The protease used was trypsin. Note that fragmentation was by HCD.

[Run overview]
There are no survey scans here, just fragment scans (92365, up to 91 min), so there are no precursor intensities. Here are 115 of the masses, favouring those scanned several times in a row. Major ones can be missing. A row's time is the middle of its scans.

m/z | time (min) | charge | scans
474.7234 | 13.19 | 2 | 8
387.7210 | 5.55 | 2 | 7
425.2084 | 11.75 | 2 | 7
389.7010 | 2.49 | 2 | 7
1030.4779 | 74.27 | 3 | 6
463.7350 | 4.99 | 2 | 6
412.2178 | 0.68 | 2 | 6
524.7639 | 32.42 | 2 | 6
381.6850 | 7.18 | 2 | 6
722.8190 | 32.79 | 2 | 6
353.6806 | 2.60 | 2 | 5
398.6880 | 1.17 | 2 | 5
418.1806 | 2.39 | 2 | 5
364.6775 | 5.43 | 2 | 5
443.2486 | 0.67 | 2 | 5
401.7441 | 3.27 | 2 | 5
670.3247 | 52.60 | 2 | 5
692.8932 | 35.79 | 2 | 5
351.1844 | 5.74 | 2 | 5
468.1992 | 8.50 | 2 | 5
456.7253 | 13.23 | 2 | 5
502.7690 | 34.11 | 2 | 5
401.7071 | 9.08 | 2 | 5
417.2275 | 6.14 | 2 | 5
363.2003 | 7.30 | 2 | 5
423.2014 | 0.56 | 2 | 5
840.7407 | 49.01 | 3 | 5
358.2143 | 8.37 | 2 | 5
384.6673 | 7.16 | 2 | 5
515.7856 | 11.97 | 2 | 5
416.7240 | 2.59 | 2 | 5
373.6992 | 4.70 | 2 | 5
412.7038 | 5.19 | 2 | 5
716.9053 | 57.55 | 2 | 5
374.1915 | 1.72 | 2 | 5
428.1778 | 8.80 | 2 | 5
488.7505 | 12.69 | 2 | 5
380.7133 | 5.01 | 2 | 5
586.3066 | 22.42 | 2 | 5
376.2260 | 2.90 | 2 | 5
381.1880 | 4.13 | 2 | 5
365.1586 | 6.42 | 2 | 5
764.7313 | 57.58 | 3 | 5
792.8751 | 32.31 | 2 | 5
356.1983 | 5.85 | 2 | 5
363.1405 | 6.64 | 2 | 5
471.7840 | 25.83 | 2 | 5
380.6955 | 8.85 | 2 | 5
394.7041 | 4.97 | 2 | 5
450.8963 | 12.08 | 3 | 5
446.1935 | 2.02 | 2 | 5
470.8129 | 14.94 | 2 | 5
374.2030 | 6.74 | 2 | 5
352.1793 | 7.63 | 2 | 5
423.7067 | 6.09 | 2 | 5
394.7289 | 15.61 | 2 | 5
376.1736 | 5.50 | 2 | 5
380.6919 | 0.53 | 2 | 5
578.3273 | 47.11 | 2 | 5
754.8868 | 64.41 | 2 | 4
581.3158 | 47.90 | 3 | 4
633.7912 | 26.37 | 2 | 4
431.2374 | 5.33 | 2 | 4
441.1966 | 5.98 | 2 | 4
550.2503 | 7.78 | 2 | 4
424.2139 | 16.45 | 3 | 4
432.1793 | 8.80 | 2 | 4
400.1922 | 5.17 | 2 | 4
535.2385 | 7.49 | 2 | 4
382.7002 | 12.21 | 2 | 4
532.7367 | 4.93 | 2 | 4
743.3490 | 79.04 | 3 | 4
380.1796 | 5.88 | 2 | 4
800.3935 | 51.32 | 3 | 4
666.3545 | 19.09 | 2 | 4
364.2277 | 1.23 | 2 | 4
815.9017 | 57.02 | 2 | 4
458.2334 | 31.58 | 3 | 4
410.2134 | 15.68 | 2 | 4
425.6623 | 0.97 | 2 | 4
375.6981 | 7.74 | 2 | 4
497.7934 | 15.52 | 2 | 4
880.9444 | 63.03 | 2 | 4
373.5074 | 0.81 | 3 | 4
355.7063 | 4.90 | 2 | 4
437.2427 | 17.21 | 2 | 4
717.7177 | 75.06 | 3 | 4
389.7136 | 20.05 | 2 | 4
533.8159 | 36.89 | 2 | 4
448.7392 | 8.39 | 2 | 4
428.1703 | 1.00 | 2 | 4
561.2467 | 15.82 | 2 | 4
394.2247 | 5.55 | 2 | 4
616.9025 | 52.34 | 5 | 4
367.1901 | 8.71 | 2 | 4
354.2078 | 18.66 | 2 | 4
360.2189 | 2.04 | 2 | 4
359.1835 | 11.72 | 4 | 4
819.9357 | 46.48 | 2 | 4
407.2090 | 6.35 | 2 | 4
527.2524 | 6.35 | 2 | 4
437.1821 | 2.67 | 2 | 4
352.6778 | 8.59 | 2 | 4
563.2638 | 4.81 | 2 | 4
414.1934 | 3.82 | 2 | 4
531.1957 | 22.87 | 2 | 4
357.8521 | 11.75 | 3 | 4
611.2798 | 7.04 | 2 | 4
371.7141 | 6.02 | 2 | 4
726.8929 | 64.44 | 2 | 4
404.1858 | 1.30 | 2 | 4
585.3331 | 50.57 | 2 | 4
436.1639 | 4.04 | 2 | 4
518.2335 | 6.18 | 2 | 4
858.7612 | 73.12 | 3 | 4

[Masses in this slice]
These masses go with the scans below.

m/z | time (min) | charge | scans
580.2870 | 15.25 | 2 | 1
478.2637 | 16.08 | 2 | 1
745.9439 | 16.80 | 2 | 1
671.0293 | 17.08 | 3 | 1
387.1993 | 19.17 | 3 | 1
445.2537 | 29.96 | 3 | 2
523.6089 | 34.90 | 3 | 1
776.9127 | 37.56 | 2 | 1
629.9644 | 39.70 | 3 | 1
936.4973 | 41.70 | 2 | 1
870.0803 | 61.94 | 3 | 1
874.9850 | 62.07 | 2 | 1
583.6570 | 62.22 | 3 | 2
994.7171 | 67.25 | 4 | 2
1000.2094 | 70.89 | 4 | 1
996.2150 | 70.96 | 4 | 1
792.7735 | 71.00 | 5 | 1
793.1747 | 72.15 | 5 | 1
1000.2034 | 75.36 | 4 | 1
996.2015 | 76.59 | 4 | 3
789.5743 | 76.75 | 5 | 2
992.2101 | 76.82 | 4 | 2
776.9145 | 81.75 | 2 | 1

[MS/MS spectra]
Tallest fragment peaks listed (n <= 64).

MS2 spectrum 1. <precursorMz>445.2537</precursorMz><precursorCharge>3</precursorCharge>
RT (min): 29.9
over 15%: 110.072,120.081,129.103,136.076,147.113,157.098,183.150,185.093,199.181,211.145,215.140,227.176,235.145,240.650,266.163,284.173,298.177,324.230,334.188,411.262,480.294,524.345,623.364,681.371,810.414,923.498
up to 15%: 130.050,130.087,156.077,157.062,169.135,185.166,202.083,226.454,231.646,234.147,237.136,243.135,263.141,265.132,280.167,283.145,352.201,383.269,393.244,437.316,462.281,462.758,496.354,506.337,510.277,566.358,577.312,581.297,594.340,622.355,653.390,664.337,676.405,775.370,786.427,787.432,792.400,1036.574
Annotated peaks:
147.113 → y1 +K
284.173 → y2 +H
480.294 → y4 +PV
240.650 → y4(2+)
594.340 → y5 +N
681.371 → y6 +S
810.414 → y7 +E
923.498 → y8 +L
1036.574 → y9 +L
185.093 → b2 +SP
298.177 → b3 +L
411.262 → b4 +L
524.345 → b5 +L
653.390 → b6 +E
129.103 → y1-H2O
130.087 → y1-NH3
266.163 → y2-H2O
462.281 → y4-H2O
577.312 → y5-NH3
792.400 → y7-H2O
510.277 → y9-NH3(2+)
280.167 → b3-H2O
506.337 → b5-H2O
157.098 → a2
383.269 → a4
496.354 → a5
183.150 → int PL-CO
199.181 → int LL-CO
202.083 → int SN
211.145 → int PL
215.140 → int LE-CO
227.176 → int LL
237.136 → int VH
243.135 → int LE
324.230 → int PLL
334.188 → int PVH
437.316 → int PLLL
566.358 → int PLLLE
110.072 → immonium H
Best hit: SPLLLESNPVHK
Est. probability: 0.99
Alternatives: none

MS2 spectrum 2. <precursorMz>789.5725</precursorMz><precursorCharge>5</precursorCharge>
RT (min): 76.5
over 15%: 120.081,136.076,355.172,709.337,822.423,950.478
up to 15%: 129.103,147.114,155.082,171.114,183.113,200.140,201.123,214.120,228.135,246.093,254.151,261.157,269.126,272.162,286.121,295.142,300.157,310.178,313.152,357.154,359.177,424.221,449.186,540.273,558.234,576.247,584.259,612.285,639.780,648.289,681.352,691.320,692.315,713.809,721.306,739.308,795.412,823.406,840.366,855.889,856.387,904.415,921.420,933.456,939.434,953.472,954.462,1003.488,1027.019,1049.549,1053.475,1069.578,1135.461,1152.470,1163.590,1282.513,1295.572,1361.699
Annotated peaks:
147.114 → y1 +K
261.157 → y2 +N
424.221 → y3 +Y
612.285 → y5 +GM
709.337 → y6 +P
355.172 → y6(2+)
822.423 → y7 +L
950.478 → y8 +Q
1049.549 → y9 +V
1163.590 → y10 +N
1361.699 → y12 +PT
681.352 → y12(2+)
246.093 → b3 +MGG
576.247 → b6 +TTQ
739.308 → b7 +Y
840.366 → b8 +T
939.434 → b9 +V
1053.475 → b10 +N
1295.572 → b12 +NQ
129.103 → y1-H2O
692.315 → y6-NH3
933.456 → y8-NH3
558.234 → b6-H2O
721.306 → b7-H2O
921.420 → b9-H2O
155.082 → int PG
183.113 → int TV-H2O
200.140 → int NI-CO
201.123 → int TV
214.120 → int VN
228.135 → int NI
295.142 → int NPT-H2O
300.157 → int IAD
313.152 → int NPT
357.154 → int NNQ
359.177 → int QMV
449.186 → int PGMY
136.076 → immonium Y
Best hit: MGGTTQYTVNNQMVNATLMNIADNPTNVQLPGMYNK
Est. probability: 0.90
Alternatives: none

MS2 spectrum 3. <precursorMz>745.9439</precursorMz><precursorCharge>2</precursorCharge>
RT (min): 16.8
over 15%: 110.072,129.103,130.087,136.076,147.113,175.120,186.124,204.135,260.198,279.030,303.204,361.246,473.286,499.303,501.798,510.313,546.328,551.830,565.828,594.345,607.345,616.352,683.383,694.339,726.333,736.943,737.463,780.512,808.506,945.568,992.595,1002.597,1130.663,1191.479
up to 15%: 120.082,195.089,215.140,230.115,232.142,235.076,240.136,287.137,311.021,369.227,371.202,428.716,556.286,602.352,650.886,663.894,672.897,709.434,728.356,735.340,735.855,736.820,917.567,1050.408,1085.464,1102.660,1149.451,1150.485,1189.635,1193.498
Annotated peaks:
147.113 → y1 +K
260.198 → y2 +L
361.246 → y3 +T
546.328 → y5 +GQ
683.383 → y6 +H
992.595 → y9 +PIV
230.115 → b3 +AGT
499.303 → b5 +LR
709.434 → b7 +PI
808.506 → b8 +V
945.568 → b9 +H
473.286 → b9(2+)
1002.597 → b10 +G
501.798 → b10(2+)
565.828 → b11(2+) +Q
616.352 → b12(2+) +T
672.897 → b13(2+) +L
129.103 → y1-H2O
130.087 → y1-NH3
607.345 → b12-H2O(2+)
663.894 → b13-H2O(2+)
780.512 → a8
917.567 → a9
736.943 → p-H2O(2+)
195.089 → int HG
215.140 → int TL
287.137 → int GQT
110.072 → immonium H
Best hit: AGTLRPIVHGQTLK
Est. probability: 0.99
Alternatives: none

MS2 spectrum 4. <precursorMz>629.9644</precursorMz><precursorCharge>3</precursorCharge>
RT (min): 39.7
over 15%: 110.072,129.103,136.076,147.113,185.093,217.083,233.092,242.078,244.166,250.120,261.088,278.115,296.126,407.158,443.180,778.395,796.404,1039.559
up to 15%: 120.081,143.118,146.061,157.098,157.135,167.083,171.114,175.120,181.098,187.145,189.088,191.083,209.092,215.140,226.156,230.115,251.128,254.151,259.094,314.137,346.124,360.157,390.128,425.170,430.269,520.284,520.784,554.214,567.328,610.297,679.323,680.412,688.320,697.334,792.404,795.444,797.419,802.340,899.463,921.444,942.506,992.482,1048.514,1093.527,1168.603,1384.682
Annotated peaks:
147.113 → y1 +K
244.166 → y2 +P
430.269 → y4 +SV
567.328 → y5 +H
680.412 → y6 +I
795.444 → y7 +D
942.506 → y8 +F
1039.559 → y9 +P
520.284 → y9(2+)
1168.603 → y10 +E
1384.682 → y12 +SE
278.115 → b2 +NY
407.158 → b3 +E
129.103 → y1-H2O
226.156 → y2-H2O
261.088 → b2-NH3
390.128 → b3-NH3
250.120 → a2
157.098 → int PS-CO
167.083 → int PS-H2O
185.093 → int PS
189.088 → int SE-CO
217.083 → int SE
259.094 → int EE
296.126 → int EPS-H2O
314.137 → int EPS
346.124 → int SEE
360.157 → int PFD
443.180 → int EPSE
610.297 → int PFDIH
697.334 → int PFDIHS
110.072 → immonium H
120.081 → immonium F
136.076 → immonium Y
520.784 → y9(2+) iso1
Best hit: NYEPSEEPFDIHSVPK
Est. probability: 0.99
Alternatives: none

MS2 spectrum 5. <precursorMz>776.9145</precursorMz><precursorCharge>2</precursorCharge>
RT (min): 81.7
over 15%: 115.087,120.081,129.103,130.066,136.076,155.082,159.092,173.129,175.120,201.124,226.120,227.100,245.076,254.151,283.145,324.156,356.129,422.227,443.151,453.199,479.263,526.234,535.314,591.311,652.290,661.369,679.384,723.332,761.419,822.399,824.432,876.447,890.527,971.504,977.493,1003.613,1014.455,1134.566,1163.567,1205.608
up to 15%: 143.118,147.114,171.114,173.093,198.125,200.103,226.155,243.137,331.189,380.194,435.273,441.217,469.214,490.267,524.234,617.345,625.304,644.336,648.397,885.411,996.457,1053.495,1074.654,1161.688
Annotated peaks:
147.114 → y1 +K
422.227 → y4 +SST
535.314 → y5 +L
648.397 → y6 +L
890.527 → y8 +EL
1003.613 → y9 +L
1074.654 → y10 +A
1161.688 → y11 +S
245.076 → b2 +ED
129.103 → y1-H2O
120.081 → immonium F
Best hit: EDFSALELLLSSTK
Est. probability: 0.90
Alternatives: none

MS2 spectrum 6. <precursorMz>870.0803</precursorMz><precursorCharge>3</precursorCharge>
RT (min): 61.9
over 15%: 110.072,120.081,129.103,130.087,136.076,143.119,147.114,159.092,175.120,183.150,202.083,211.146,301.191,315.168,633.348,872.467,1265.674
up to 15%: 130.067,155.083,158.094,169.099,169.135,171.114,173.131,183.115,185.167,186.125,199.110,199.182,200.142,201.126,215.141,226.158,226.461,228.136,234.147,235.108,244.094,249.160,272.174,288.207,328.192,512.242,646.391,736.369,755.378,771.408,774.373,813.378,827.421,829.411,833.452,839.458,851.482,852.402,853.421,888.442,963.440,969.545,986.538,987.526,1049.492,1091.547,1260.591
Annotated peaks:
175.120 → y1 +R
288.207 → y2 +L
646.391 → y6
969.545 → y8 +HW
1265.674 → y11 +PAQ
633.348 → y11(2+)
771.408 → y13(2+) +FE
1260.591 → y21(2+)
202.083 → b2 +SN
315.168 → b3 +L
158.094 → y1-NH3
110.072 → immonium H
120.081 → immonium F
136.076 → immonium Y
159.092 → immonium W
Best hit: SNLYMDQVDFEPAQHWSATVLR with an M+1 precursor
Est. probability: 0.45
Alternatives: SNLFM[Oxidation]DQVDFEPAQHWSATVLR with an M+1 precursor (0.40); anything else (0.15)
Another sequence also explains some of the peaks.

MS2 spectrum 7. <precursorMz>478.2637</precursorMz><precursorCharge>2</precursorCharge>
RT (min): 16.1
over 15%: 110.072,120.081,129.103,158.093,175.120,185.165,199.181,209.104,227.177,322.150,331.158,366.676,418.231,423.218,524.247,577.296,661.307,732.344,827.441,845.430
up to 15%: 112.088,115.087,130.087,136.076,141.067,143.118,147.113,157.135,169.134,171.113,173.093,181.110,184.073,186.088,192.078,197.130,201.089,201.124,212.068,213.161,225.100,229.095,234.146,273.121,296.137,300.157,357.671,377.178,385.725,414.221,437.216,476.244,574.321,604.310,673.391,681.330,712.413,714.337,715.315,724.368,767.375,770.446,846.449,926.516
Annotated peaks:
147.113 → y1 +K
234.146 → y2 +S
418.231 → y4 +PS
574.321 → y6 +GV
673.391 → y7 +V
770.446 → y8 +P
385.725 → y8(2+)
186.088 → b2 +NA
129.103 → y1-H2O
130.087 → y1-NH3
158.093 → a2
Best hit: NAPVGVPSSK
Est. probability: 0.90
Alternatives: none

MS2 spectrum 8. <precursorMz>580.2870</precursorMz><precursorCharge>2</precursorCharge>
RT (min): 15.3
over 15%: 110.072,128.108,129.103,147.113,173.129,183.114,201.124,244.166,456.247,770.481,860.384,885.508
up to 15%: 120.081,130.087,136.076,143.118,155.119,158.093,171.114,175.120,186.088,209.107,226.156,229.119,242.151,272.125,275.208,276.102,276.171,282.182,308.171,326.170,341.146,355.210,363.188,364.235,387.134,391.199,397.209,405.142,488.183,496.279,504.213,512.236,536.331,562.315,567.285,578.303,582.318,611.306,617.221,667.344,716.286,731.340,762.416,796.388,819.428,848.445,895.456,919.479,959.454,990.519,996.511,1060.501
Annotated peaks:
147.113 → y1 +K
244.166 → y2 +P
456.247 → y4 +PD
731.340 → y6 +M[Oxidation]Q
860.384 → y7 +E
959.454 → y8 +V
1060.501 → y9 +T
201.124 → b2 +VT
129.103 → y1-H2O
130.087 → y1-NH3
226.156 → y2-H2O
567.285 → y5-NH3
667.344 → y6-CH4SO
796.388 → y7-CH4SO
895.456 → y8-CH4SO
183.114 → b2-H2O
282.182 → b3-H2O
173.129 → a2
341.146 → int QPD
387.134 → int EM[Oxidation]Q-H2O
405.142 → int EM[Oxidation]Q
488.183 → int M[Oxidation]QPD
504.213 → int VEM[Oxidation]Q
Best hit: VTVEM[Oxidation]QPDPK
Est. probability: 0.99
Alternatives: none

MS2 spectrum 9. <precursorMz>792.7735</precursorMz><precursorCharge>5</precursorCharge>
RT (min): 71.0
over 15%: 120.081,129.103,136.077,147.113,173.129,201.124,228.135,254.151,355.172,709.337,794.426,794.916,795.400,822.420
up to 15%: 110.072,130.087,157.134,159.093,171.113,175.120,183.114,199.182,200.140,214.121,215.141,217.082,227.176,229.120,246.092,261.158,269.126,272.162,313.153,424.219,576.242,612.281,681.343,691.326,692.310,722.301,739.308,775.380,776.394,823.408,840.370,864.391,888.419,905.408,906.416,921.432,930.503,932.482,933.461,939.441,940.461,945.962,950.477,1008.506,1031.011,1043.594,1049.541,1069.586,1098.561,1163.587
Annotated peaks:
147.113 → y1 +K
261.158 → y2 +N
424.219 → y3 +Y
612.281 → y5 +GM
709.337 → y6 +P
355.172 → y6(2+)
822.420 → y7 +L
950.477 → y8 +Q
1049.541 → y9 +V
1163.587 → y10 +N
681.343 → y12(2+) +PT
246.092 → b3 +MGG
576.242 → b6 +TTQ
739.308 → b7 +Y
840.370 → b8 +T
939.441 → b9 +V
129.103 → y1-H2O
130.087 → y1-NH3
692.310 → y6-NH3
933.461 → y8-NH3
313.153 → int NPT
136.077 → immonium Y
Best hit: MGGTTQYTVNNQMVNATLM[Oxidation]NIADNPTNVQLPGMYNK
Est. probability: 0.50
Alternatives: MGGTTQYTVNNQM[Oxidation]VNATLMNIADNPTNVQLPGMYNK (0.40)
The fragments leave the site open.

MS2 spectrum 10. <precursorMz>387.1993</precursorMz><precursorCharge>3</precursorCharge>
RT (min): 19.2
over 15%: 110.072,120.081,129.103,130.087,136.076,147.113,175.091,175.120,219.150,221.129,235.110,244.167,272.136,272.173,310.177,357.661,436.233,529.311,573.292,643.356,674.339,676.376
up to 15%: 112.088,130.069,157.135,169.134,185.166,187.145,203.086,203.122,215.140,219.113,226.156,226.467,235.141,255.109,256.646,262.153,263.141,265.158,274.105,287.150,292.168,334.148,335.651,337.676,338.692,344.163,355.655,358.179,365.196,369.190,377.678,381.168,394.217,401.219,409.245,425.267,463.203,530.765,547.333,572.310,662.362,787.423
Annotated peaks:
175.120 → y1 +R
436.233 → y3 +FN
573.292 → y4 +H
287.150 → y4(2+)
674.339 → y5 +T
337.676 → y5(2+)
787.423 → y6 +I
394.217 → y6(2+)
530.765 → y9(2+) +GDT
272.136 → y2-NH3
129.103 → a2
274.105 → int GDT
110.072 → immonium H
112.088 → immonium R-NH3
120.081 → immonium F
Best hit: VGDTITHFNR
Est. probability: 0.99
Alternatives: none

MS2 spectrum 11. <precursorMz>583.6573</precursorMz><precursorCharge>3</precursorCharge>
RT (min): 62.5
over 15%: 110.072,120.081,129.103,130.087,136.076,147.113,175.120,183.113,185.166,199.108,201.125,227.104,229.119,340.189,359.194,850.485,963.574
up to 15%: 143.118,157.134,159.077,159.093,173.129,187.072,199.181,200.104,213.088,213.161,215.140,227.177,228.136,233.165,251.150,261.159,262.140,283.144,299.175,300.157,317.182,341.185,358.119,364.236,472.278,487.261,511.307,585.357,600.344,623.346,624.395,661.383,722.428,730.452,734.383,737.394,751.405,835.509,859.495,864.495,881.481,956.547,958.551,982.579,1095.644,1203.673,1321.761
Annotated peaks:
147.113 → y1 +K
262.140 → y2 +D
359.194 → y3 +P
472.278 → y4 +I
585.357 → y5 +I
722.428 → y6 +H
835.509 → y7 +I
982.579 → y8 +F
1321.761 → y11 +PEL
661.383 → y11(2+)
229.119 → b2 +LD
300.157 → b3 +A
129.103 → y1-H2O
130.087 → y1-NH3
341.185 → y3-H2O
201.125 → a2
159.077 → int DA-CO
187.072 → int DA
199.108 → int PE-CO
199.181 → int II-CO
200.104 → int AQ
213.088 → int PD
227.104 → int PE
227.177 → int II
233.165 → int LF-CO
251.150 → int IH
261.159 → int LF
340.189 → int PEL
364.236 → int IHI
487.261 → int PELF
511.307 → int LFIH
600.344 → int PELFI
110.072 → immonium H
120.081 → immonium F
Best hit: LDAQPELFIHIIPDK
Est. probability: 0.99
Alternatives: none

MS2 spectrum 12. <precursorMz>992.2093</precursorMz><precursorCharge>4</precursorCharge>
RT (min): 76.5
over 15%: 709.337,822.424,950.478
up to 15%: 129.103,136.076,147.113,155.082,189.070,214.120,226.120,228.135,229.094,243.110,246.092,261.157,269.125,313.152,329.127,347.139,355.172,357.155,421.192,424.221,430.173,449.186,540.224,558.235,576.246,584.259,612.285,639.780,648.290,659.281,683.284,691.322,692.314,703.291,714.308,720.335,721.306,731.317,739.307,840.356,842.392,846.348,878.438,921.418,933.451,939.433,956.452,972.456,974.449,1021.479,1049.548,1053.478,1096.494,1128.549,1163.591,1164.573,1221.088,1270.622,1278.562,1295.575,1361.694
Against scan 2, this peptide measures about 21.98 Da heavier. The peaks in common include that scan's y5, y6, y6(2+), y7, y8, y9, y10 and y12.
Annotated peaks:
147.113 → y1 +K
261.157 → y2 +N
424.221 → y3 +Y
612.285 → y5 +GM
709.337 → y6 +P
355.172 → y6(2+)
822.424 → y7 +L
950.478 → y8 +Q
1049.548 → y9 +V
1163.591 → y10 +N
1361.694 → y12 +PT
842.392 → y15(2+) +AD[Cation:Na]N
1021.479 → y18(2+) +MNI
1128.549 → y20(2+) +TL
1221.088 → y22(2+) +NA
1270.622 → y23(2+) +V
189.070 → b2 +MG
246.092 → b3 +G
347.139 → b4 +T
576.246 → b6 +TQ
739.307 → b7 +Y
840.356 → b8 +T
939.433 → b9 +V
1053.478 → b10 +N
1295.575 → b12 +NQ
129.103 → y1-H2O
692.314 → y6-NH3
933.451 → y8-NH3
329.127 → b4-H2O
430.173 → b5-H2O
558.235 → b6-H2O
721.306 → b7-H2O
921.418 → b9-H2O
155.082 → int PG
214.120 → int VN
228.135 → int NI
229.094 → int NN
243.110 → int NQ
313.152 → int NPT
357.155 → int NNQ
449.186 → int PGMY
136.076 → immonium Y
Best hit: MGGTTQYTVNNQMVNATLMNIADNPTNVQLPGMYNK + a sodium ion in place of a proton (+21.982 Da) (site open)
Est. probability: 0.90
Alternatives: none

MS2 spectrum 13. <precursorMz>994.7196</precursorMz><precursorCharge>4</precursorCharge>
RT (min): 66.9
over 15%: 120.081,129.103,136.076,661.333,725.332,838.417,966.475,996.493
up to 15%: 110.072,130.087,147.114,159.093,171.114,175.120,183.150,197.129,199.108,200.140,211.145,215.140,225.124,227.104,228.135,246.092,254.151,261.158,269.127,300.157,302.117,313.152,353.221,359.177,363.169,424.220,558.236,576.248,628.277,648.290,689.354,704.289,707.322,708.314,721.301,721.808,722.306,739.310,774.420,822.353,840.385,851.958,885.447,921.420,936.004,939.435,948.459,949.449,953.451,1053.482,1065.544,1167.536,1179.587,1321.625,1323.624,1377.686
Against scan 2, this peptide measures about 32.02 Da heavier. Recurring here: that scan's b3, b6, b7, b9, y1, y2 and y3.
Annotated peaks:
147.114 → y1 +K
261.158 → y2 +N
424.220 → y3 +Y
628.277 → y5 +GM[Oxidation]
725.332 → y6 +P
363.169 → y6(2+)
838.417 → y7 +L
966.475 → y8 +Q
1065.544 → y9 +V
1179.587 → y10 +N
1377.686 → y12 +PT
689.354 → y12(2+)
246.092 → b3 +MGG
576.248 → b6 +TTQ
739.310 → b7 +Y
939.435 → b9 +TV
129.103 → y1-H2O
130.087 → y1-NH3
661.333 → y6-CH4SO
774.420 → y7-CH4SO
949.449 → y8-NH3
558.236 → b6-H2O
721.301 → b7-H2O
822.353 → b8-H2O
921.420 → b9-H2O
171.114 → int PT-CO
183.150 → int LP-CO
197.129 → int TL-H2O
199.108 → int PT
200.140 → int NI-CO
211.145 → int LP
215.140 → int TL
228.135 → int NI
300.157 → int IAD
302.117 → int PGM[Oxidation]
313.152 → int NPT
359.177 → int LMN
136.076 → immonium Y
Best hit: MGGTTQYTVNNQM[Oxidation]VNATLMNIADNPTNVQLPGM[Oxidation]YNK
Est. probability: 0.75
Alternatives: MGGTTQYTVNNQMVNATLM[Oxidation]NIADNPTNVQLPGM[Oxidation]YNK (0.10)
The fragments leave the site open.

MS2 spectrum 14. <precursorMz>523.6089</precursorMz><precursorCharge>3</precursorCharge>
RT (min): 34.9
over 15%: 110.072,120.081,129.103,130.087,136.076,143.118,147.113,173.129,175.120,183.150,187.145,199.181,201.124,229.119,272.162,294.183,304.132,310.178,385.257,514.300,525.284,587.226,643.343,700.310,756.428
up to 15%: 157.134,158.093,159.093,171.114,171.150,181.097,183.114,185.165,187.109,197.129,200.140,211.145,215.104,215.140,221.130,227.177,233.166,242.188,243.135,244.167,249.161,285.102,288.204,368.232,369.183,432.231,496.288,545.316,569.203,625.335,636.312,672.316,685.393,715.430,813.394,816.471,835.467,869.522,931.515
Annotated peaks:
175.120 → y1 +R
288.204 → y2 +I
385.257 → y3 +P
514.300 → y4 +E
643.343 → y5 +E
756.428 → y6 +L
285.102 → b2 +M[Oxidation]H
587.226 → b5 +STN
700.310 → b6 +L
813.394 → b7 +L
158.093 → y1-NH3
368.232 → y3-NH3
496.288 → y4-H2O
625.335 → y5-H2O
636.312 → b6-CH4SO
672.316 → a6
110.072 → immonium H
Best hit: M[Oxidation]HSTNLLLEEPIR
Est. probability: 0.99
Alternatives: none

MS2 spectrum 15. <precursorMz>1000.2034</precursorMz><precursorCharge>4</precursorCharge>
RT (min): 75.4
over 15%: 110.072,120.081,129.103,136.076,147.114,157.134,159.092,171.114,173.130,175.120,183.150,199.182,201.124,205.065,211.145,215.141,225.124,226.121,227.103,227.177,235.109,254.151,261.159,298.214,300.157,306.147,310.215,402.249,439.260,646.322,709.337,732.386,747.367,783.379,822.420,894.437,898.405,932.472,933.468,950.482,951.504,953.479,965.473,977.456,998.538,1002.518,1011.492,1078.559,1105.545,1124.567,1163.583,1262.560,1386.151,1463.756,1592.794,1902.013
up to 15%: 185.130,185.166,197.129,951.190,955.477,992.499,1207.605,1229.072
Annotated peaks:
147.114 → y1 +K
261.159 → y2 +N
709.337 → y6
822.420 → y7 +L
950.482 → y8 +Q
1163.583 → y10 +NV
1229.072 → y22(2+)
205.065 → b2 +M[Oxidation]G
129.103 → y1-H2O
898.405 → y16-NH3(2+)
136.076 → immonium Y
Best hit: M[Oxidation]GGTTQYTVNNQMVNATLMNIADNPTNVQLPGMYNK with a potassium ion in place of a proton (+37.956 Da) (unlocalised)
Est. probability: 0.20
Alternatives: MGGTTQYTVNNQM[Oxidation]VNATLMNIADNPTNVQLPGMYNK plus a potassium ion in place of a proton (+37.956 Da), site not determined (0.15); anything else (0.65)
The fragments leave the site open.

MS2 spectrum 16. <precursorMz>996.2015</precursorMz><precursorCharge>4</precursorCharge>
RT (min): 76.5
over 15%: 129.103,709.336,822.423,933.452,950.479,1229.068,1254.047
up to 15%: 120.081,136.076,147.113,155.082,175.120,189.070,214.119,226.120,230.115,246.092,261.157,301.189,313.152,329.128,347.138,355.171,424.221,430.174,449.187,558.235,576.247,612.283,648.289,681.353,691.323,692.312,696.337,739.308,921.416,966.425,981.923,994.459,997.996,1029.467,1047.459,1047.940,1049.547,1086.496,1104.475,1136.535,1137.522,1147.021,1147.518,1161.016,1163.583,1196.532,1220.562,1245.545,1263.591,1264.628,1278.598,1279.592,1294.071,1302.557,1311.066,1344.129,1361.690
Compared with scan 2, the neutral mass is about 37.95 Da heavier. Shared peaks include scan 2's y6, y6(2+), y7, y8, y9, y10, y12 and y12(2+).
Annotated peaks:
147.113 → y1 +K
261.157 → y2 +N
424.221 → y3 +Y
612.283 → y5 +GM
709.336 → y6 +P
355.171 → y6(2+)
822.423 → y7 +L
950.479 → y8 +Q
1049.547 → y9 +V
1163.583 → y10 +N
1264.628 → y11 +T
1361.690 → y12 +P
681.353 → y12(2+)
1029.467 → y18(2+)
1136.535 → y20(2+) +TL
1229.068 → y22(2+) +NA
1278.598 → y23(2+) +V
1344.129 → y24(2+) +M
189.070 → b2 +MG
246.092 → b3 +G
347.138 → b4 +T
576.247 → b6 +TQ
739.308 → b7 +Y
129.103 → y1-H2O
692.312 → y6-NH3
933.452 → y8-NH3
1220.562 → y22-NH3(2+)
329.128 → b4-H2O
430.174 → b5-H2O
558.235 → b6-H2O
921.416 → b9-H2O
155.082 → int PG
214.119 → int VN
230.115 → int TQ
313.152 → int NPT
449.187 → int PGMY
136.076 → immonium Y
Best hit: MGGTTQYTVNNQMVNATLMNIADNPTNVQLPGMYNK plus a calcium ion in place of two protons (+37.947 Da), site not determined
Est. probability: 0.90
Alternatives: none

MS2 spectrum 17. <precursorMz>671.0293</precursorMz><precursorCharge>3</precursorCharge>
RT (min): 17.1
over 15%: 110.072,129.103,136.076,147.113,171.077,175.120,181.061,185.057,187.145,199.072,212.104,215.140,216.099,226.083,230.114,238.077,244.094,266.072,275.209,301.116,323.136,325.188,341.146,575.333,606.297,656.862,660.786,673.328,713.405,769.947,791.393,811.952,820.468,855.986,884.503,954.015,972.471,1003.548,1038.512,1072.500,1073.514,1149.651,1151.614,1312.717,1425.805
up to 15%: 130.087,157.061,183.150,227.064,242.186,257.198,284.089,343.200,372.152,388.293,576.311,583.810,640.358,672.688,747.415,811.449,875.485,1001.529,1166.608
Annotated peaks:
147.113 → y1 +K
275.209 → y2 +K
388.293 → y3 +L
1149.651 → y10
575.333 → y10(2+)
1312.717 → y11 +Y
656.862 → y11(2+)
1425.805 → y12 +L
713.405 → y12(2+)
769.947 → y13(2+) +I
820.468 → y14(2+) +T
855.986 → y15(2+) +A
884.503 → y16(2+) +G
244.094 → b2 +NE
301.116 → b3 +G
372.152 → b4 +A
129.103 → y1-H2O
130.087 → y1-NH3
257.198 → y2-H2O
811.952 → y14-NH3(2+)
226.083 → b2-H2O
227.064 → b2-NH3
284.089 → b3-NH3
216.099 → a2
187.145 → int TI-CO
212.104 → int GAT-H2O
215.140 → int TI
230.114 → int GAT
242.186 → int LK
343.200 → int GATI
110.072 → immonium H
136.076 → immonium Y
Best hit: NEGATILYGGERPQHLKK
Est. probability: 0.99
Alternatives: none

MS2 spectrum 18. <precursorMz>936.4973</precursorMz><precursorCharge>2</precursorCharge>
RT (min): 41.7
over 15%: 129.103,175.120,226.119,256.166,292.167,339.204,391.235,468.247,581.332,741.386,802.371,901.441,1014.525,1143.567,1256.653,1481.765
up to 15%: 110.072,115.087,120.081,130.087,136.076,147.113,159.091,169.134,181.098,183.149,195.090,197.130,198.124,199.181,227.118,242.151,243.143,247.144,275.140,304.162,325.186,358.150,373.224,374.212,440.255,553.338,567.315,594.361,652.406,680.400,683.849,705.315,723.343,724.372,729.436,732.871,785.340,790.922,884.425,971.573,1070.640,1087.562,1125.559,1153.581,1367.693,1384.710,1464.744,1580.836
Annotated peaks:
175.120 → y1 +R
304.162 → y2 +E
705.315 → y6
802.371 → y7 +P
901.441 → y8 +V
1014.525 → y9 +I
1143.567 → y10 +E
1256.653 → y11 +L
1384.710 → y12 +Q
1481.765 → y13 +P
741.386 → y13(2+)
1580.836 → y14 +V
790.922 → y14(2+)
292.167 → b2 +YK
391.235 → b3 +V
729.436 → b6 +PQL
785.340 → y7-NH3
1125.559 → y10-H2O
1367.693 → y12-NH3
683.849 → y12-H2O(2+)
1464.744 → y13-NH3
732.871 → y13-NH3(2+)
275.140 → b2-NH3
373.224 → b3-H2O
374.212 → b3-NH3
169.134 → int VP-CO
197.130 → int VP
198.124 → int PQ-CO
226.119 → int PQ
242.151 → int QL
325.186 → int VPQ
339.204 → int PQL
468.247 → int PQLE
581.332 → int PQLEI
680.400 → int PQLEIV
136.076 → immonium Y
Best hit: YKVPQLEIVPNSAEER
Est. probability: 0.99
Alternatives: none

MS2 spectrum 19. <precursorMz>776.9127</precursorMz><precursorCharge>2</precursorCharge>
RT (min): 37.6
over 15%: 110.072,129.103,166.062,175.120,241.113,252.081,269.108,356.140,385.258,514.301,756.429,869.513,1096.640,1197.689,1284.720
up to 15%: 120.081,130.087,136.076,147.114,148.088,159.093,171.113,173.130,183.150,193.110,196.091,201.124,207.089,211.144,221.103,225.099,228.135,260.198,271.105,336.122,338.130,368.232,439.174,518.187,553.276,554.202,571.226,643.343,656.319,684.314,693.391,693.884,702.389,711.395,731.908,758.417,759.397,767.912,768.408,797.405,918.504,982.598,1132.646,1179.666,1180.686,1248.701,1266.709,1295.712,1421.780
Compared with scan 14, this peptide measures about 15.99 Da lighter. The peaks in common include that scan's y1, y3, y4, y5 and y6. Shifted by that mass: that scan's b2 to 269.108, b5 to 571.226, b6 to 684.314, b7 to 797.405.
Annotated peaks:
175.120 → y1 +R
385.258 → y3 +PI
514.301 → y4 +E
643.343 → y5 +E
756.429 → y6 +L
869.513 → y7 +L
982.598 → y8 +L
1096.640 → y9 +N
1197.689 → y10 +T
1284.720 → y11 +S
1421.780 → y12 +H
711.395 → y12(2+)
269.108 → b2 +MH
356.140 → b3 +S
571.226 → b5 +TN
684.314 → b6 +L
797.405 → b7 +L
368.232 → y3-NH3
1266.709 → y11-H2O
702.389 → y12-H2O(2+)
338.130 → b3-H2O
439.174 → b4-H2O
554.202 → b5-NH3
241.113 → a2
656.319 → a6
767.912 → p-H2O(2+)
768.408 → p-NH3(2+)
183.150 → int PI-CO
207.089 → int HS-H2O
211.144 → int PI
225.099 → int HS
228.135 → int NL
110.072 → immonium H
Best hit: MHSTNLLLEEPIR
Est. probability: 0.99
Alternatives: none

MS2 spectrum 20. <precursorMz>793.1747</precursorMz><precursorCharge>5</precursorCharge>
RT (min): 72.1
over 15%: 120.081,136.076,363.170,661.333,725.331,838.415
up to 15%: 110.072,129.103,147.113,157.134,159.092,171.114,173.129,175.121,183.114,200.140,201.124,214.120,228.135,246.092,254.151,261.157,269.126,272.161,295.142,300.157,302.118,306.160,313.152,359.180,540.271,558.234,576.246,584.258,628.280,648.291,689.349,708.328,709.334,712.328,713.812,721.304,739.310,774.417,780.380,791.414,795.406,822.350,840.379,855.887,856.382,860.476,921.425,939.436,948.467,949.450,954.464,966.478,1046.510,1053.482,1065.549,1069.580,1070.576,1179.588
Annotated peaks:
147.113 → y1 +K
261.157 → y2 +N
628.280 → y5 +GM[Oxidation]Y
725.331 → y6 +P
363.170 → y6(2+)
838.415 → y7 +L
966.478 → y8 +Q
1065.549 → y9 +V
1179.588 → y10 +N
689.349 → y12(2+) +PT
246.092 → b3 +MGG
576.246 → b6 +TTQ
739.310 → b7 +Y
939.436 → b9 +TV
1053.482 → b10 +N
129.103 → y1-H2O
661.333 → y6-CH4SO
774.417 → y7-CH4SO
949.450 → y8-NH3
558.234 → b6-H2O
721.304 → b7-H2O
822.350 → b8-H2O
921.425 → b9-H2O
173.129 → int TV-CO
183.114 → int TV-H2O
200.140 → int NI-CO
201.124 → int TV
214.120 → int VN
228.135 → int NI
295.142 → int NPT-H2O
300.157 → int IAD
302.118 → int PGM[Oxidation]
313.152 → int NPT
359.180 → int QMV
136.076 → immonium Y
Best hit: MGGTTQYTVNNQMVNATLMNIADNPTNVQLPGM[Oxidation]YNK with an M+2 precursor
Est. probability: 0.75
Alternatives: MGGTTQYTVNNQMVNATLMNIADNPTNVQLP[Oxidation]GMYNK with an M+2 precursor (0.05); anything else (0.20)
The fragments leave the site open.

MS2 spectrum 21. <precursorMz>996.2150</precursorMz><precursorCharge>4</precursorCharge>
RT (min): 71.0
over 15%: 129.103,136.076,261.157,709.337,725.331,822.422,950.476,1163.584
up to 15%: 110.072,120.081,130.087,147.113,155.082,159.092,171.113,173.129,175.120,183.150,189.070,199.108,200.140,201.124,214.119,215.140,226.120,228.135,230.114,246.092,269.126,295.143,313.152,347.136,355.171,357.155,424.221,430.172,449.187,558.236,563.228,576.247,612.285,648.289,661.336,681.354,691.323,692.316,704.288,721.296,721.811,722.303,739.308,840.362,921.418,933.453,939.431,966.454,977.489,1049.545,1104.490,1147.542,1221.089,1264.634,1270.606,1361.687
Compared with scan 12, this peptide measures about 16.02 Da heavier. Shared peaks include that scan's y6(2+), y7, y8, y9, y10, y12, y22(2+) and y23(2+).
Annotated peaks:
147.113 → y1 +K
261.157 → y2 +N
424.221 → y3 +Y
612.285 → y5 +GM
709.337 → y6 +P
355.171 → y6(2+)
822.422 → y7 +L
950.476 → y8 +Q
1049.545 → y9 +V
1163.584 → y10 +N
1264.634 → y11 +T
1361.687 → y12 +P
681.354 → y12(2+)
1221.089 → y22(2+)
1270.606 → y23(2+) +V
189.070 → b2 +MG
246.092 → b3 +G
347.136 → b4 +T
576.247 → b6 +TQ
739.308 → b7 +Y
840.362 → b8 +T
939.431 → b9 +V
129.103 → y1-H2O
130.087 → y1-NH3
692.316 → y6-NH3
933.453 → y8-NH3
430.172 → b5-H2O
558.236 → b6-H2O
721.296 → b7-H2O
921.418 → b9-H2O
155.082 → int PG
171.113 → int PT-CO
173.129 → int TV-CO
199.108 → int PT
200.140 → int NI-CO
201.124 → int TV
214.119 → int VN
215.140 → int TL
228.135 → int NI
230.114 → int TQ
295.143 → int NPT-H2O
313.152 → int NPT
357.155 → int NNQ
449.187 → int PGMY
563.228 → int PGMYN
136.076 → immonium Y
Best hit: MGGTTQYTVNNQM[Oxidation]VNATLMNIADNPTNVQLPGMYNK + a sodium ion in place of a proton (+21.982 Da) (site open)
Est. probability: 0.85
Alternatives: anything else (0.15)

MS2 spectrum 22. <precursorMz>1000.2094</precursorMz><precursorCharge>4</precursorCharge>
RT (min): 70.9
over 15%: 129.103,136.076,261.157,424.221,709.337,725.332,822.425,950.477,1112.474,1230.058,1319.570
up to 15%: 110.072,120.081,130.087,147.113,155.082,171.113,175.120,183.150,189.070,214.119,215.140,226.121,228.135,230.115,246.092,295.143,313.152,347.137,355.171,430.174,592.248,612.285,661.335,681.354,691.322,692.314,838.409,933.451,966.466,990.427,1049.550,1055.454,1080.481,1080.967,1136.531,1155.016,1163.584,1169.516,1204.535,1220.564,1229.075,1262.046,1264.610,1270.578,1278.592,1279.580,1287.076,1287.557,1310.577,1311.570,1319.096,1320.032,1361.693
Annotated peaks:
147.113 → y1 +K
261.157 → y2 +N
424.221 → y3 +Y
612.285 → y5 +GM
709.337 → y6 +P
355.171 → y6(2+)
822.425 → y7 +L
950.477 → y8 +Q
1049.550 → y9 +V
1163.584 → y10 +N
1361.693 → y12 +PT
681.354 → y12(2+)
1136.531 → y20(2+)
1229.075 → y22(2+) +NA
189.070 → b2 +MG
246.092 → b3 +G
347.137 → b4 +T
129.103 → y1-H2O
130.087 → y1-NH3
692.314 → y6-NH3
933.451 → y8-NH3
1220.564 → y22-NH3(2+)
430.174 → b5-H2O
155.082 → int PG
214.119 → int VN
215.140 → int TL
228.135 → int NI
230.115 → int TQ
295.143 → int NPT-H2O
313.152 → int NPT
136.076 → immonium Y
Best hit: MGGTTQYTVNNQM[Oxidation]VNATLMNIADNPTNVQLPGMYNK plus a potassium ion in place of a proton (+37.956 Da), site not determined
Est. probability: 0.35
Alternatives: anything else (0.65)

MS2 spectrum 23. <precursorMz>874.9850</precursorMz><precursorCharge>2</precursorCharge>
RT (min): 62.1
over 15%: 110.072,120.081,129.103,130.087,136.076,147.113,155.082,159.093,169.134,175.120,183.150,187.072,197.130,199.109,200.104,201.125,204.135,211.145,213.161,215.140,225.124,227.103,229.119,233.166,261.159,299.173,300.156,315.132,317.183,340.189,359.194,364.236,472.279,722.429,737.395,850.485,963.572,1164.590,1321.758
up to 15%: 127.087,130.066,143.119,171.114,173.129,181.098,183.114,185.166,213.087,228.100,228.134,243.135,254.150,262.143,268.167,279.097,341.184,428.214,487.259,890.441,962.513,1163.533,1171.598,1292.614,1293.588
Same neutral mass as scan 11, at another charge and at about the same time. Recurring here: that scan's b2, b3, y1, y2, y3, y4, y6 and y11.
Annotated peaks:
147.113 → y1 +K
262.143 → y2 +D
359.194 → y3 +P
472.279 → y4 +I
722.429 → y6 +HI
1321.758 → y11
229.119 → b2 +LD
300.156 → b3 +A
428.214 → b4 +Q
129.103 → y1-H2O
130.087 → y1-NH3
341.184 → y3-H2O
201.125 → a2
315.132 → int DAQ
340.189 → int PEL
364.236 → int IHI
487.259 → int PELF
110.072 → immonium H
120.081 → immonium F
Best hit: LDAQPELFIHIIPDK
Est. probability: 0.99
Alternatives: none

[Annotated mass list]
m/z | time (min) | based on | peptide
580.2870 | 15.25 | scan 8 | VTVEM[Oxidation]QPDPK
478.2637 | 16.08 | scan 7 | NAPVGVPSSK
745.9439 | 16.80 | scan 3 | AGTLRPIVHGQTLK
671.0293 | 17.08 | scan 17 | NEGATILYGGERPQHLKK
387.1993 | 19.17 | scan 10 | VGDTITHFNR
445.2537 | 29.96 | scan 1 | SPLLLESNPVHK
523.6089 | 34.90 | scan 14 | M[Oxidation]HSTNLLLEEPIR
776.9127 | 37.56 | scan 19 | MHSTNLLLEEPIR
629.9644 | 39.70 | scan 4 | NYEPSEEPFDIHSVPK
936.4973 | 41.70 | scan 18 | YKVPQLEIVPNSAEER
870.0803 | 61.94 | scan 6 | SNLYMDQVDFEPAQHWSATVLR with an M+1 precursor (only a guess)
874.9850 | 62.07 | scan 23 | LDAQPELFIHIIPDK
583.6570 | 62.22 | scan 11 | LDAQPELFIHIIPDK
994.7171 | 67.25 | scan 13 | MGGTTQYTVNNQM[Oxidation]VNATLMNIADNPTNVQLPGM[Oxidation]YNK (site uncertain)
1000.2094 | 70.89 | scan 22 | MGGTTQYTVNNQM[Oxidation]VNATLMNIADNPTNVQLPGMYNK + a potassium ion in place of a proton (+37.956 Da) (site open) (only a guess)
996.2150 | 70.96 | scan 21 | MGGTTQYTVNNQM[Oxidation]VNATLMNIADNPTNVQLPGMYNK and a sodium ion in place of a proton (+21.982 Da), position not fixed by the fragments
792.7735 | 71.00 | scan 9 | MGGTTQYTVNNQMVNATLM[Oxidation]NIADNPTNVQLPGMYNK (site uncertain)
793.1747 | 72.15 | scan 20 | MGGTTQYTVNNQMVNATLMNIADNPTNVQLPGM[Oxidation]YNK with an M+2 precursor (uncertain)
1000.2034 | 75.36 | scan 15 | M[Oxidation]GGTTQYTVNNQMVNATLMNIADNPTNVQLPGMYNK with a potassium ion in place of a proton (+37.956 Da) (unlocalised) (only a guess)
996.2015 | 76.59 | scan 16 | MGGTTQYTVNNQMVNATLMNIADNPTNVQLPGMYNK with a calcium ion in place of two protons (+37.947 Da); the site is not settled
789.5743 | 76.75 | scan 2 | MGGTTQYTVNNQMVNATLMNIADNPTNVQLPGMYNK
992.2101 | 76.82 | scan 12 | MGGTTQYTVNNQMVNATLMNIADNPTNVQLPGMYNK + a sodium ion in place of a proton (+21.982 Da) (site open)
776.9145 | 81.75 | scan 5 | EDFSALELLLSSTK